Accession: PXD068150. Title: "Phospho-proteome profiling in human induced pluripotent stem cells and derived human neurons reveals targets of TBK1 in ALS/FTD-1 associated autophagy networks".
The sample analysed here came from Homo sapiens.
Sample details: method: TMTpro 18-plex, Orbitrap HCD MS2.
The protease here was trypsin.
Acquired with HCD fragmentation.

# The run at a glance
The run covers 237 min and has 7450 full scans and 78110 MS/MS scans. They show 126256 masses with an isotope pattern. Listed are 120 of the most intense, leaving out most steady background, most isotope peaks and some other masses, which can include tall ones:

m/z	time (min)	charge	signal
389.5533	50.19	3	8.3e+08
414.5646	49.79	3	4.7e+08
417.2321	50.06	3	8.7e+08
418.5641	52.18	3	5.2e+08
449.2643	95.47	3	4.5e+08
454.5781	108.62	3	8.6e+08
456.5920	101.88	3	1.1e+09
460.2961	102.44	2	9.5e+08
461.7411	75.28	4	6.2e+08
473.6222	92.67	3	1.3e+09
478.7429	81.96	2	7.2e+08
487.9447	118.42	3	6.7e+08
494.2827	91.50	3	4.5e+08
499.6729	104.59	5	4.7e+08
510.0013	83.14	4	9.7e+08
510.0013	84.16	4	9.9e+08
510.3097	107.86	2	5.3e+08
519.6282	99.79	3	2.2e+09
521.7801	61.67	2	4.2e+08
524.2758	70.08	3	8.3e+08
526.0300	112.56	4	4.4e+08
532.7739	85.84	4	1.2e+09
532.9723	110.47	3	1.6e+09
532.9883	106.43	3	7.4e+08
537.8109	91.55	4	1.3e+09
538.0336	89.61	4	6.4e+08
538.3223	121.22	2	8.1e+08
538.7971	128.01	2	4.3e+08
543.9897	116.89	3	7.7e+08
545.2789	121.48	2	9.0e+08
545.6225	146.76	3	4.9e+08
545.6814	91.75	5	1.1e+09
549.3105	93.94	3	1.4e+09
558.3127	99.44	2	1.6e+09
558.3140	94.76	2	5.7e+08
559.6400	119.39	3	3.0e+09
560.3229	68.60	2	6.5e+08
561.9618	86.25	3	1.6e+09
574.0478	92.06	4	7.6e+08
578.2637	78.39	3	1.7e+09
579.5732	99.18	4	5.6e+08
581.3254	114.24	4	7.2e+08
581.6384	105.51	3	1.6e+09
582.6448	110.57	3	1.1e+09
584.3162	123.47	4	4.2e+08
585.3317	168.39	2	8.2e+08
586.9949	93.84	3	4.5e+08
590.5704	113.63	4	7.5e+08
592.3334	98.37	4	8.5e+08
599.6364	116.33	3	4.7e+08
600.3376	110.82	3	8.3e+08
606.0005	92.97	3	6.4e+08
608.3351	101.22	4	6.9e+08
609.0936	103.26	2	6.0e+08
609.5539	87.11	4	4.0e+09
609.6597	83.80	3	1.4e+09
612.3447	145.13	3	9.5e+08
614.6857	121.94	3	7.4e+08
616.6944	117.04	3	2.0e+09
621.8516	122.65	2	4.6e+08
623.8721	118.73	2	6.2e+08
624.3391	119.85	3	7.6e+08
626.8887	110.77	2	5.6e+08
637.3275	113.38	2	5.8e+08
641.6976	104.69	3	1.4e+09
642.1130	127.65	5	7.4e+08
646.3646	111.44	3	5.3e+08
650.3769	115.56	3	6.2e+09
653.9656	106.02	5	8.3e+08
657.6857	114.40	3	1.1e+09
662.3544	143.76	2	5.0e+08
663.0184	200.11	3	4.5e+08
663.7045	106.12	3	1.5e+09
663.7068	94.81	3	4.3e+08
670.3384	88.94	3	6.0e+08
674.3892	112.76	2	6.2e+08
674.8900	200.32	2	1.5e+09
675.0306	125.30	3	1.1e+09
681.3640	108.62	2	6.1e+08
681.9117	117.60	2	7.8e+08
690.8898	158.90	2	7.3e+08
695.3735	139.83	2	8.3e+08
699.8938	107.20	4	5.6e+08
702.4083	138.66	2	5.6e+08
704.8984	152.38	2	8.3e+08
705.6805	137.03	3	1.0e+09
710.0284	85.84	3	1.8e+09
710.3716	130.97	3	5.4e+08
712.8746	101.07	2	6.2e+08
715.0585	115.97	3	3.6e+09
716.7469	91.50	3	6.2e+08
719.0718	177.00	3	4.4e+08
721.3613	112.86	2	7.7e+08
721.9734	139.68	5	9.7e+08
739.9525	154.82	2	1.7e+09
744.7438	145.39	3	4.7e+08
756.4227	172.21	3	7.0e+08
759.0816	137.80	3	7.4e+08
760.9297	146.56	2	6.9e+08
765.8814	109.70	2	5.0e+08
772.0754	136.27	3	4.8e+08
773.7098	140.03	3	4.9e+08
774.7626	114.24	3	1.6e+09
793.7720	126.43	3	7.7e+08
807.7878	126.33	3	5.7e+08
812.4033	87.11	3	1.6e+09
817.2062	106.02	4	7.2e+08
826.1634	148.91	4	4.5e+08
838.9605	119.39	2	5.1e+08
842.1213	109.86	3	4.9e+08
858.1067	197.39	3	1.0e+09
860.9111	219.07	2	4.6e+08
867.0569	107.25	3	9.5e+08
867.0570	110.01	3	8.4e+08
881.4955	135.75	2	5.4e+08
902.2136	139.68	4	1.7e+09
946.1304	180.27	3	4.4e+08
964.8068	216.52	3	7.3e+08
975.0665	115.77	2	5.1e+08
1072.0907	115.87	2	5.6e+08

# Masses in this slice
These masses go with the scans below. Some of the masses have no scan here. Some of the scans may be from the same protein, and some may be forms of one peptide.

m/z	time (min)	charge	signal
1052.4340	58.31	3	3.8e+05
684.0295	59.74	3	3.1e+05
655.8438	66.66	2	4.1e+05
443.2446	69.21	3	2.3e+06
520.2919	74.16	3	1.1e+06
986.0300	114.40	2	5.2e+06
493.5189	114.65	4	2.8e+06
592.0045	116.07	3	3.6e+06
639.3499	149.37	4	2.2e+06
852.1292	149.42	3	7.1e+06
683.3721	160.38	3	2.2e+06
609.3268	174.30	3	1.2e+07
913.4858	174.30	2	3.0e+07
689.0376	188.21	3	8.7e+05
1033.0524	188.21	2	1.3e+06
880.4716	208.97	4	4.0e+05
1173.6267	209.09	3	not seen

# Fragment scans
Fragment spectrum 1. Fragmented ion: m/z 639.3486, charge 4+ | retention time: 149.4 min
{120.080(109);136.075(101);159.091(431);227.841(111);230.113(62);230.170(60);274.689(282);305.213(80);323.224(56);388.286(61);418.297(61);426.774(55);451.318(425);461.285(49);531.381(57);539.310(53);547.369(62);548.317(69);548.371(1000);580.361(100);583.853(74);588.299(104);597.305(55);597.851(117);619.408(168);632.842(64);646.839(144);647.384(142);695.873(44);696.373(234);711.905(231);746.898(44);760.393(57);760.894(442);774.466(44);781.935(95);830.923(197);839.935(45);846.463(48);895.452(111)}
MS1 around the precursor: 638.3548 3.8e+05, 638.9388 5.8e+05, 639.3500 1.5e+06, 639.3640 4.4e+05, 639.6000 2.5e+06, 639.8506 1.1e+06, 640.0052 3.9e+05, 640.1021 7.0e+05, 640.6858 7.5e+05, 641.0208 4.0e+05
Top hit: [TMTpro]-K[TMTpro]DS[Phospho]SSVVEWTQAPK[TMTpro]
Confidence: high
Could also be: [TMTpro]-K[TMTpro]DSS[Phospho]SVVEWTQAPK[TMTpro] (very low)
The fragments leave the site open.
From: TBC1 domain family member 15 (TBC1D15, Q8TC07)
What each peak is for the leading candidate:
ion	m/z
y2	548.371
b8 2+	760.894
W immonium	159.091
y1	451.318
y2 2+	274.689
b7 2+	696.373
b8-H3PO4 2+	711.905
y3	619.408
b6 2+	646.839
b7-H3PO4 2+	647.384
b6-H3PO4 2+	597.851
b10-H2O 2+	895.452
b5-H2O 2+	588.299
whole tag	305.213
b5-H3PO4 2+	548.317
int(TQ)	230.113
b5 2+	597.305
b2 2+	426.774
b3-H3PO4 2+	461.285

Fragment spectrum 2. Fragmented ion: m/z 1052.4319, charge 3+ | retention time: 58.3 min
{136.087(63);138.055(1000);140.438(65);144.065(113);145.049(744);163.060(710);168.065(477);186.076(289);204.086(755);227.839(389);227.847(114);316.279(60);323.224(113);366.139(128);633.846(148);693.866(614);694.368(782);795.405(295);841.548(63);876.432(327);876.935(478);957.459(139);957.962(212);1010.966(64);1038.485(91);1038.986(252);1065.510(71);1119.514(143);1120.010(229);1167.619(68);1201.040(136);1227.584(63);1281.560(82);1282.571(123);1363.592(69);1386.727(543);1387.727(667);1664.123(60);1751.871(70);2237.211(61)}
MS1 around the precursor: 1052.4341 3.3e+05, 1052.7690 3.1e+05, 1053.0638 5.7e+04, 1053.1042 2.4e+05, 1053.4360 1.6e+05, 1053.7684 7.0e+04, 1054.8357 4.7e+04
Top hit: none found

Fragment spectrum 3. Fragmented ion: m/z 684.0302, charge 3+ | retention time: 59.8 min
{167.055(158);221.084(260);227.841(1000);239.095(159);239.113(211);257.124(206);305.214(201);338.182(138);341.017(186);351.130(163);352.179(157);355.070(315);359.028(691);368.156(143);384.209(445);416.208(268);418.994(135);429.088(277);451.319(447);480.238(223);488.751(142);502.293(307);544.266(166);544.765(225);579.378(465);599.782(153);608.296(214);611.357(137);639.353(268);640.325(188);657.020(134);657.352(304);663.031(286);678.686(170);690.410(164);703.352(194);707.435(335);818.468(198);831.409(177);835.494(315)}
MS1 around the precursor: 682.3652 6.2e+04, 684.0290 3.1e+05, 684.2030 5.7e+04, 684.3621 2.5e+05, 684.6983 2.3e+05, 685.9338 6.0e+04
Top hit: [TMTpro]-M[Oxidation]NHQQQQQQQK[TMTpro]
Confidence: very high
From: Ubiquitin carboxyl-terminal hydrolase 7 (USP7, Q93009)
What each peak is:
ion	m/z
y2	579.378
y1	451.319
y3	707.435
y4	835.494
b2-CH4SO	502.293
b4 2+	416.208
b3-CH4SO	639.353
b6 2+ 13C	544.765
b5 2+	480.238
b7 2+	608.296
whole tag	305.214
y4-NH3	818.468
b3	703.352
b4	831.409
b6 2+	544.266
y3-NH3	690.410
b3 2+	352.179
b7-NH3 2+	599.782

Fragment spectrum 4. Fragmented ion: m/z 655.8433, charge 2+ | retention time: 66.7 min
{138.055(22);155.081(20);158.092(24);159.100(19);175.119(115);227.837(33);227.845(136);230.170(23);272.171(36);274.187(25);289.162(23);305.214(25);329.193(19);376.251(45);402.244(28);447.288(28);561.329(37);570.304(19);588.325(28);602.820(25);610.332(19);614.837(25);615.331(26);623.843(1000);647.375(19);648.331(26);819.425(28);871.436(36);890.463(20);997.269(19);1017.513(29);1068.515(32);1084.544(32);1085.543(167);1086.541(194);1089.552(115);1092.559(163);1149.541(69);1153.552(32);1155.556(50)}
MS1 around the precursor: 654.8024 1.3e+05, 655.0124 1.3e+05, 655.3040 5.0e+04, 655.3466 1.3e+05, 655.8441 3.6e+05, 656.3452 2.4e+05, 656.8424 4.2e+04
Top hit: [TMTpro]-AANNGSAM[Oxidation]VR
Confidence: high
From: Enhancer of mRNA-decapping protein 4 (EDC4, Q6P2E9)
What each peak is:
ion	m/z
p-CH4SO 2+	623.843
y1	175.119
b1	376.251
b3	561.329
y9-CH4SO	871.436
b6	819.425
b2	447.288
whole tag	305.214
y2	274.187
y1-NH3	158.092
b7	890.463

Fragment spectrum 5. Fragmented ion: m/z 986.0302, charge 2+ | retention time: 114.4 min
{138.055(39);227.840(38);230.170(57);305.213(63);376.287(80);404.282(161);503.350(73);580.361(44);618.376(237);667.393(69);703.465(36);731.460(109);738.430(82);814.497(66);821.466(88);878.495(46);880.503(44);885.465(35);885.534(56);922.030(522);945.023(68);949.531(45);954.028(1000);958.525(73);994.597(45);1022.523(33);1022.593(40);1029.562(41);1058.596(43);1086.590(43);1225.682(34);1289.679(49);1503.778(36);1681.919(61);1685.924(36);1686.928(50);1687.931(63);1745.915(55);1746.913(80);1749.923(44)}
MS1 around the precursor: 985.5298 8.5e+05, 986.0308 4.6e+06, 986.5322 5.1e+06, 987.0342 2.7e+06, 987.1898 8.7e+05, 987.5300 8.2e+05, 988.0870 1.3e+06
Top hit: [TMTpro]-VVDLM[Oxidation]AHM[Oxidation]ASK[TMTpro]E
Confidence: very high
From: Glyceraldehyde-3-phosphate dehydrogenase (GAPDH, P04406)
What each peak is:
ion	m/z
p-CH4SO 2+	954.028
b3	618.376
b1	404.282
b4	731.460
y5-CH4SO	821.466
y4	738.430
a1	376.287
y6-CH4SO	958.525
b2	503.350
y3	667.393
b5-CH4SO	814.497
whole tag	305.213
b6-CH4SO	885.534
y9-CH4SO	1289.679
b5	878.495
b6	949.531
y2	580.361
a7	1058.596
b7	1086.590
y7-CH4SO	1029.562
b7-CH4SO	1022.593
a4	703.465
y11-CH4SO	1503.778
y5	885.465
y6	1022.523

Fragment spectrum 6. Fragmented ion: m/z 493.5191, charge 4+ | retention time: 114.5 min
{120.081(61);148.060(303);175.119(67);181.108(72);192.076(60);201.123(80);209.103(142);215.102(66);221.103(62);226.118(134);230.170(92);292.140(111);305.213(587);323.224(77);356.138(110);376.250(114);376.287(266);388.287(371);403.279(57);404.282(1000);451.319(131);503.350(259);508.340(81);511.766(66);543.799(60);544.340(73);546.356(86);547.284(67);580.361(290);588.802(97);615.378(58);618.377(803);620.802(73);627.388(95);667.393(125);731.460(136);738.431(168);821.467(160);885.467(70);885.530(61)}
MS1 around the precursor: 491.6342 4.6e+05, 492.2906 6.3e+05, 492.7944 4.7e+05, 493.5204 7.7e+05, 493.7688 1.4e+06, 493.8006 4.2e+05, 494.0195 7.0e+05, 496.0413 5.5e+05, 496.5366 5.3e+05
The same neutral mass as scan 5, at another charge and at about the same time. Shared peaks include that scan's b1, b2, b3, b4, y2, y3, y4 and y5.
Top hit: [TMTpro]-VVDLM[Oxidation]AHM[Oxidation]ASK[TMTpro]E
Confidence: very high
From: Glyceraldehyde-3-phosphate dehydrogenase (GAPDH, P04406)
What each peak is:
ion	m/z
b1	404.282
b3	618.377
whole tag	305.213
y1	148.060
y2	580.361
a1	376.287
b2	503.350
y4	738.431
y5-CH4SO	821.467
int(AH)	209.103
b4	731.460
y3	667.393
int(M[Oxidation]AH)	356.138
y8-CH4SO 2+	588.802
y8 2+	620.802
int(AH-CO)	181.108
y5	885.467
y7 2+	547.284
y6 2+	511.766
int(VD)	215.102
b6-CH4SO	885.530
b7 2+	543.799

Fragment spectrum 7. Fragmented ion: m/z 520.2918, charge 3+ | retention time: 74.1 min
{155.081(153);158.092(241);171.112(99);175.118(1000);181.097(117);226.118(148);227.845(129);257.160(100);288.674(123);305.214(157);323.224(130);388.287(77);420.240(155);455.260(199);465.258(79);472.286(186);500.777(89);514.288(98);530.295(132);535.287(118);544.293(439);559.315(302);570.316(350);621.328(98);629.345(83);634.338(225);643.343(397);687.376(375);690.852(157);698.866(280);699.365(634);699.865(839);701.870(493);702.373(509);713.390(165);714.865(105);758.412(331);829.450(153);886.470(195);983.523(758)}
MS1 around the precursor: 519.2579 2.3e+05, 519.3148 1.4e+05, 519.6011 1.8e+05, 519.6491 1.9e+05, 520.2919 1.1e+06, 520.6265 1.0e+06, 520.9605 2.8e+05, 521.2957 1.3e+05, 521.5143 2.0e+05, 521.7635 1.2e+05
Top hit: [TMTpro]-DRPGAAGASPTVR
Confidence: very high
From: Ral guanine nucleotide dissociation stimulator-like 3 (RGL3, Q3MIN7)
What each peak is:
ion	m/z
y1	175.118
y11	983.523
b9 2+	544.293
b11 2+	643.343
y7	687.376
y12 2+	570.316
y8	758.412
y5	559.315
y1-NH3	158.092
b11-H2O 2+	634.338
y4-NH3	455.260
y10	886.470
y4	472.286
b4-NH3	713.390
whole tag	305.214
b1	420.240
int(PG)	155.081
y9	829.450
int(PGA)	226.118
b2 2+	288.674
b9-H2O 2+	535.287
y2-NH3	257.160
p-H2O 3+	514.288
b8 2+	500.777
b7 2+	465.258

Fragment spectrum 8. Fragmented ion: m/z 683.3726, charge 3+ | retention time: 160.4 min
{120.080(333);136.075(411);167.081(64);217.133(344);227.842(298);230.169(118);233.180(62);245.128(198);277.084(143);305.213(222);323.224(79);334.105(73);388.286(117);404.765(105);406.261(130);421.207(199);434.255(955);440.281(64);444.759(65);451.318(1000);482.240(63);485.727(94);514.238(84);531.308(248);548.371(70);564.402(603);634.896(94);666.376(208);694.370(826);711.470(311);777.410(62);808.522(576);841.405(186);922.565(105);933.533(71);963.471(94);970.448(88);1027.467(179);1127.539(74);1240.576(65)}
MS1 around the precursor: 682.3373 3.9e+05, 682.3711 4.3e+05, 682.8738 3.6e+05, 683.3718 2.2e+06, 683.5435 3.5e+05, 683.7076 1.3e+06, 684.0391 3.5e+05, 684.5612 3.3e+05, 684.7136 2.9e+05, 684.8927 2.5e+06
Top hit: [TMTpro]-EPYM[Oxidation]EGVNPFIK[TMTpro]
Confidence: very high
From: Ras GTPase-activating protein 1 (RASA1, P20936)
What each peak is:
ion	m/z
y1	451.318
b1	434.255
b3	694.370
y2	564.402
y4	808.522
Y immonium	136.075
int(PF-CO)	217.133
F immonium	120.080
y3	711.470
b2	531.308
whole tag	305.213
a3	666.376
int(PF)	245.128
b4	841.405
b6	1027.467
int(M[Oxidation]E)	277.084
a1	406.261
y4 2+	404.765
y5	922.565
b6-CH4SO	963.471
b5	970.448
int(M[Oxidation]EG)	334.105
b8	1240.576
b4-CH4SO	777.410

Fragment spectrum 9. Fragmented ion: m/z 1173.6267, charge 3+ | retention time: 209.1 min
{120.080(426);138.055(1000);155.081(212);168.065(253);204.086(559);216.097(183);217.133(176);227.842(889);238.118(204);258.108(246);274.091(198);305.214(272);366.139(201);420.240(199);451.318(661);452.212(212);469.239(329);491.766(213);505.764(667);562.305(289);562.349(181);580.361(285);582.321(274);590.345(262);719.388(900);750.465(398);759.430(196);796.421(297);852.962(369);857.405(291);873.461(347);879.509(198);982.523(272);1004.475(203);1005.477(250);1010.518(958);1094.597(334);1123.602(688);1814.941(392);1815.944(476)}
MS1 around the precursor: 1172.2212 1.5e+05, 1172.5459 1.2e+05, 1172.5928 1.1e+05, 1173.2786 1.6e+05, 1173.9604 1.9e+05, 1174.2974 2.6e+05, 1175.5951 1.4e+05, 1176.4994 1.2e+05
Top hit: [TMTpro]-DGIEPGHIPGTVNIPFTDFLSQEGLEK[TMTpro]
Confidence: very high
From: Isoform 2 of 3-mercaptopyruvate sulfurtransferase (MPST, P25325-2) (or a close relative)
What each peak is:
ion	m/z
b7	1010.518
b4	719.388
b8	1123.602
b7 2+	505.764
y1	451.318
y13 13C	1815.944
F immonium	120.080
y4	750.465
y13	1814.941
b14 2+	852.962
b6	873.461
y7	1094.597
int(PGTVN)	469.239
b13 2+	796.421
b8 2+	562.305
y2	580.361
int(PGTVNI)	582.321
whole tag	305.214
a7	982.523
b3	590.345
int(QE)	258.108
int(PG)	155.081
b1	420.240
y5	879.509
int(SQ)	216.097
a3	562.349

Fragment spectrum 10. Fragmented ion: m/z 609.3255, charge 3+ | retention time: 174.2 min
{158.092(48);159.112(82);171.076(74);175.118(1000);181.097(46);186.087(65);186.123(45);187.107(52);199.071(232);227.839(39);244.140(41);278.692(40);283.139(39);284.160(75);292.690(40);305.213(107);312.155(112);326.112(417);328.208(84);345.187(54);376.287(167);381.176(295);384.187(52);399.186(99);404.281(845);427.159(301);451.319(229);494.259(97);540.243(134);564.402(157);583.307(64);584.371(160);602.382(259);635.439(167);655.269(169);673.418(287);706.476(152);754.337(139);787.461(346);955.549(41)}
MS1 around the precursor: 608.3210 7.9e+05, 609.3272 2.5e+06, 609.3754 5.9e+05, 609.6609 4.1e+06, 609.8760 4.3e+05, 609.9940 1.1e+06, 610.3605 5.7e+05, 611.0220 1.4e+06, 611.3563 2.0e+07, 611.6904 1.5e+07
Top hit: [TMTpro]-VPTANVSVVDLTC[Trioxidation]R
Confidence: high
From: Glyceraldehyde-3-phosphate dehydrogenase (GAPDH, P04406)
What each peak is:
ion	m/z
y1	175.118
b1	404.281
y2	326.112
b5	787.461
y3	427.159
b4	673.418
b3	602.382
y5	655.269
a1	376.287
b3-H2O	584.371
y6	754.337
y4	540.243
whole tag	305.213
int(VS-CO)	159.112
int(AN)	186.087
int(VS)	187.107
int(PTAN)	384.187
y1-NH3	158.092
b7-H2O	955.549

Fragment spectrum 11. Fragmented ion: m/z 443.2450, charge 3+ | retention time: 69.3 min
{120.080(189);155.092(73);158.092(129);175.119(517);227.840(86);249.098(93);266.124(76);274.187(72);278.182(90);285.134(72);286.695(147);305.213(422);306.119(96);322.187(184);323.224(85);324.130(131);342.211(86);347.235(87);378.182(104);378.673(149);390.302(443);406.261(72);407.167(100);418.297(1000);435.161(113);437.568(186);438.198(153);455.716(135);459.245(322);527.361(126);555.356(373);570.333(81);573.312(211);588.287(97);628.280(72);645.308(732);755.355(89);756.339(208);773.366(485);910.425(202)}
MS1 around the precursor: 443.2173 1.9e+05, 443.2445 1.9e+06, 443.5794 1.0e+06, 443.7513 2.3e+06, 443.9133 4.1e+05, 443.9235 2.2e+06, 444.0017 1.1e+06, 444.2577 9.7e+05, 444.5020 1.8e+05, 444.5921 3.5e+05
Top hit: [TMTpro]-IHQGEHFR
Confidence: very high
From: Ubiquitin carboxyl-terminal hydrolase 7 (USP7, Q93009)
What each peak is:
ion	m/z
b1	418.297
y5	645.308
y1	175.119
y6	773.366
a1	390.302
whole tag	305.213
b2	555.356
y3	459.245
y6-NH3	756.339
y7	910.425
F immonium	120.080
p-NH3 3+	437.568
y2	322.187
y6-NH3 2+	378.673
y7 2+	455.716
int(GEH)	324.130
y1-NH3	158.092
a2	527.361
y6-H2O 2+	378.182
y4	588.287
int(GEH-H2O)	306.119
b2 2+	278.182
y6-H2O	755.355
b3 2+	342.211
int(HQ)	266.124
int(HF)	285.134
y5-NH3	628.280

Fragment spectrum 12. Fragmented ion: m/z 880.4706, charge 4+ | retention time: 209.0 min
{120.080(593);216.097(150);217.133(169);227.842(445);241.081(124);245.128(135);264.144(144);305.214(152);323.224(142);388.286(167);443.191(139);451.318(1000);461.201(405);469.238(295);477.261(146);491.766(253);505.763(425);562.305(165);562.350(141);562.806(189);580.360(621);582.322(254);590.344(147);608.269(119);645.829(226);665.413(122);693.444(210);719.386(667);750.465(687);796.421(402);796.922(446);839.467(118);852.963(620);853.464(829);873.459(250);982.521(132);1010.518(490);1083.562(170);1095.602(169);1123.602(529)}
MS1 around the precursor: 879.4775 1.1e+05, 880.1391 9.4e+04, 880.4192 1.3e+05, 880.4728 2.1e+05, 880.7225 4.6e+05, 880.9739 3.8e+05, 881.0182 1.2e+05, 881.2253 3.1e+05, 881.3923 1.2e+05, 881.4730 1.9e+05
Same neutral mass as scan 9, at another charge and at about the same time. Shared peaks include scan 9's b7 2+, b8, b8 2+, b13 2+, b14 2+, y1, y2 and y4.
Top hit: [TMTpro]-DGIEPGHIPGTVNIPFTDFLSQEGLEK[TMTpro]
Confidence: high
From: Isoform 2 of 3-mercaptopyruvate sulfurtransferase (MPST, P25325-2) (or a close relative)
What each peak is:
ion	m/z
y1	451.318
b14 2+ 13C	853.464
y4	750.465
b4	719.386
y2	580.360
b14 2+	852.963
F immonium	120.080
b8	1123.602
b7	1010.518
b13 2+ 13C	796.922
b7 2+	505.763
int(PFTD)	461.201
b13 2+	796.421
int(PGTVN)	469.238
int(PGTVNI)	582.322
b6	873.459
y3	693.444
b8 2+ 13C	562.806
int(PF-CO)	217.133
a8	1095.602
b8 2+	562.305
whole tag	305.214
int(SQ)	216.097
b3	590.344
b2	477.261
a3	562.350
int(PF)	245.128
a7	982.521
int(PFTDF)	608.269

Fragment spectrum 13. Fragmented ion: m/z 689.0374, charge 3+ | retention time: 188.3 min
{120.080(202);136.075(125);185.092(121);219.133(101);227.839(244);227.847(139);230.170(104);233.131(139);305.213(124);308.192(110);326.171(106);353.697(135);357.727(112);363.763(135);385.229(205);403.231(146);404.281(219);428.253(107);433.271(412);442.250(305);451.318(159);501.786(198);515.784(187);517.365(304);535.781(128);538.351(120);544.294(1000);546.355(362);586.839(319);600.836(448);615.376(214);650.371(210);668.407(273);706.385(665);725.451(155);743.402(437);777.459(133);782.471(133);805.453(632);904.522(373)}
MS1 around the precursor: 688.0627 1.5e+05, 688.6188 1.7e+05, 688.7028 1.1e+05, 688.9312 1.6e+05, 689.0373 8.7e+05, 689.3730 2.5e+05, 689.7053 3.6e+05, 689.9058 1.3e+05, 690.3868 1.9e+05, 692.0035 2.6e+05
Top hit: [TMTpro]-VIHDNFGIVEGLM[Oxidation]TTV
Confidence: very high
From: Glyceraldehyde-3-phosphate dehydrogenase (GAPDH, P04406)
What each peak is:
ion	m/z
b7 2+	544.294
b10-NH3 2+	706.385
b8 2+	600.836
b11 2+	743.402
b5 2+	442.250
b2	517.365
b1	404.281
b9 2+	650.371
b4 2+	385.229
F immonium	120.080
b6 2+	515.784
b7-NH3 2+	535.781
whole tag	305.213
y2	219.133

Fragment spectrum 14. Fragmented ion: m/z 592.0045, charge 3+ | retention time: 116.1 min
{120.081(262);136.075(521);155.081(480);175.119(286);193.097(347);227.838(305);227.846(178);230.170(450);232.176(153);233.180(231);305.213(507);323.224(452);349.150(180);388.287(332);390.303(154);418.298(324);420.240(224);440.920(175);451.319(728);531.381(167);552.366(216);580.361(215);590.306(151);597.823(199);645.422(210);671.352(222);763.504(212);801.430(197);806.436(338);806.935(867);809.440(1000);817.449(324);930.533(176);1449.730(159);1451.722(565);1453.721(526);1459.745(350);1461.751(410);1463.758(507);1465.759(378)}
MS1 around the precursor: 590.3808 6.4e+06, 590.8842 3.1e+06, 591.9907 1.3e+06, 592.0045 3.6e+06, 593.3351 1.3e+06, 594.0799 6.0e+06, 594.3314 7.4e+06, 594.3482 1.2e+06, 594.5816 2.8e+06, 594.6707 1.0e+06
Top hit: [TMTpro]-IINYRDDEK[TMTpro]
Confidence: very high
From: Ubiquitin carboxyl-terminal hydrolase 7 (USP7, Q93009)
What each peak is:
ion	m/z
y1	451.319
Y immonium	136.075
whole tag	305.213
b1	418.298
y2	580.361
b3	645.422
b7 2+	597.823
b2	531.381
a1	390.303

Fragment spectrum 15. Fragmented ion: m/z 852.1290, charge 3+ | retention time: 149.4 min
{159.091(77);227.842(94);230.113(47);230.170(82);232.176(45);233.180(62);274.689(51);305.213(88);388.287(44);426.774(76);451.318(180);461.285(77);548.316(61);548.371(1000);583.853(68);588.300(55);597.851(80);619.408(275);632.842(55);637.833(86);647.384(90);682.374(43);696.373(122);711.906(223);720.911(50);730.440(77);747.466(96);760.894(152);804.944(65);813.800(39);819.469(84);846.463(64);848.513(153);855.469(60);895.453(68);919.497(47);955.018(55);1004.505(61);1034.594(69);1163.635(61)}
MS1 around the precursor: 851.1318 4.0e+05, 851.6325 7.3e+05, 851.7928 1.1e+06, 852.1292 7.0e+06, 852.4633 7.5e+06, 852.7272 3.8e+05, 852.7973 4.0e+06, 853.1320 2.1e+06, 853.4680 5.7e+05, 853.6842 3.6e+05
Same neutral mass as scan 1, at another charge and at about the same time. Shared peaks include that scan's b2 2+, b7 2+, b8 2+, y1, y2, y2 2+ and y3.
Top hit: [TMTpro]-K[TMTpro]DS[Phospho]SSVVEWTQAPK[TMTpro]
Confidence: moderate
Could also be: [TMTpro]-K[TMTpro]DSSS[Phospho]VVEWTQAPK[TMTpro] (very low); [TMTpro]-K[TMTpro]DSS[Phospho]SVVEWTQAPK[TMTpro] (very low)
The fragments leave the site open.
From: TBC1 domain family member 15 (TBC1D15, Q8TC07)
What each peak is for the leading candidate:
ion	m/z
y2	548.371
y3	619.408
b8-H3PO4 2+	711.906
y1	451.318
y5	848.513
b8 2+	760.894
b7 2+	696.373
y4	747.466
b7-H3PO4 2+	647.384
whole tag	305.213
b6-H2O 2+	637.833
p-H3PO4 3+	819.469
b6-H3PO4 2+	597.851
y4-NH3	730.440
b3-H3PO4 2+	461.285
W immonium	159.091
b2 2+	426.774
y6	1034.594
b10-H2O 2+	895.453
b9-H3PO4 2+	804.944
y7	1163.635
b5-H3PO4 2+	548.316
b10-H3PO4 2+	855.469
b5-H2O 2+	588.300
b12-H3PO4 2+	955.018
y2 2+	274.689
b11-H3PO4 2+	919.497
int(TQ)	230.113

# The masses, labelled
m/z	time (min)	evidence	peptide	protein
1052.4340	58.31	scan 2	unlabelled	-
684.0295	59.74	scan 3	[TMTpro]-M[Oxidation]NHQQQQQQQK[TMTpro]	USP7
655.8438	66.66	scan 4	[TMTpro]-AANNGSAM[Oxidation]VR	EDC4
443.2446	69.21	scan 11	[TMTpro]-IHQGEHFR	USP7
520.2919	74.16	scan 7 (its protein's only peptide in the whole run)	[TMTpro]-DRPGAAGASPTVR	RGL3 (rests on one peptide)
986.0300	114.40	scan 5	[TMTpro]-VVDLM[Oxidation]AHM[Oxidation]ASK[TMTpro]E	GAPDH
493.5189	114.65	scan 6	[TMTpro]-VVDLM[Oxidation]AHM[Oxidation]ASK[TMTpro]E	GAPDH
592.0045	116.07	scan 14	[TMTpro]-IINYRDDEK[TMTpro]	USP7
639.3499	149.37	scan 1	[TMTpro]-K[TMTpro]DS[Phospho]SSVVEWTQAPK[TMTpro] (site uncertain)	TBC1D15
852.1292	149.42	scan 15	[TMTpro]-K[TMTpro]DS[Phospho]SSVVEWTQAPK[TMTpro] (site uncertain)	TBC1D15
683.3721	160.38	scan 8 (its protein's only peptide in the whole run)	[TMTpro]-EPYM[Oxidation]EGVNPFIK[TMTpro]	RASA1 (rests on one peptide)
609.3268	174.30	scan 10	[TMTpro]-VPTANVSVVDLTC[Trioxidation]R	GAPDH
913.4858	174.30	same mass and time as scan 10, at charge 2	[TMTpro]-VPTANVSVVDLTC[Trioxidation]R	GAPDH
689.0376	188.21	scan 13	[TMTpro]-VIHDNFGIVEGLM[Oxidation]TTV	GAPDH
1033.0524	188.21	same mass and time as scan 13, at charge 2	[TMTpro]-VIHDNFGIVEGLM[Oxidation]TTV	GAPDH
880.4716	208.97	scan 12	[TMTpro]-DGIEPGHIPGTVNIPFTDFLSQEGLEK[TMTpro]	MPST (or a close relative)
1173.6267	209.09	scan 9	[TMTpro]-DGIEPGHIPGTVNIPFTDFLSQEGLEK[TMTpro]	MPST (or a close relative)

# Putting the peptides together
- Scans 3, 11 and 14: 3 peptides of Ubiquitin carboxyl-terminal hydrolase 7 (USP7, Q93009). These scans cover residues 1-11, 140-148 and 1011-1018 of its 1102 residues.
- Scans 5, 6, 10 and 13: 3 peptides of Glyceraldehyde-3-phosphate dehydrogenase (GAPDH, P04406). These scans cover residues 163-178, 235-248 and 324-335 of its 335 residues.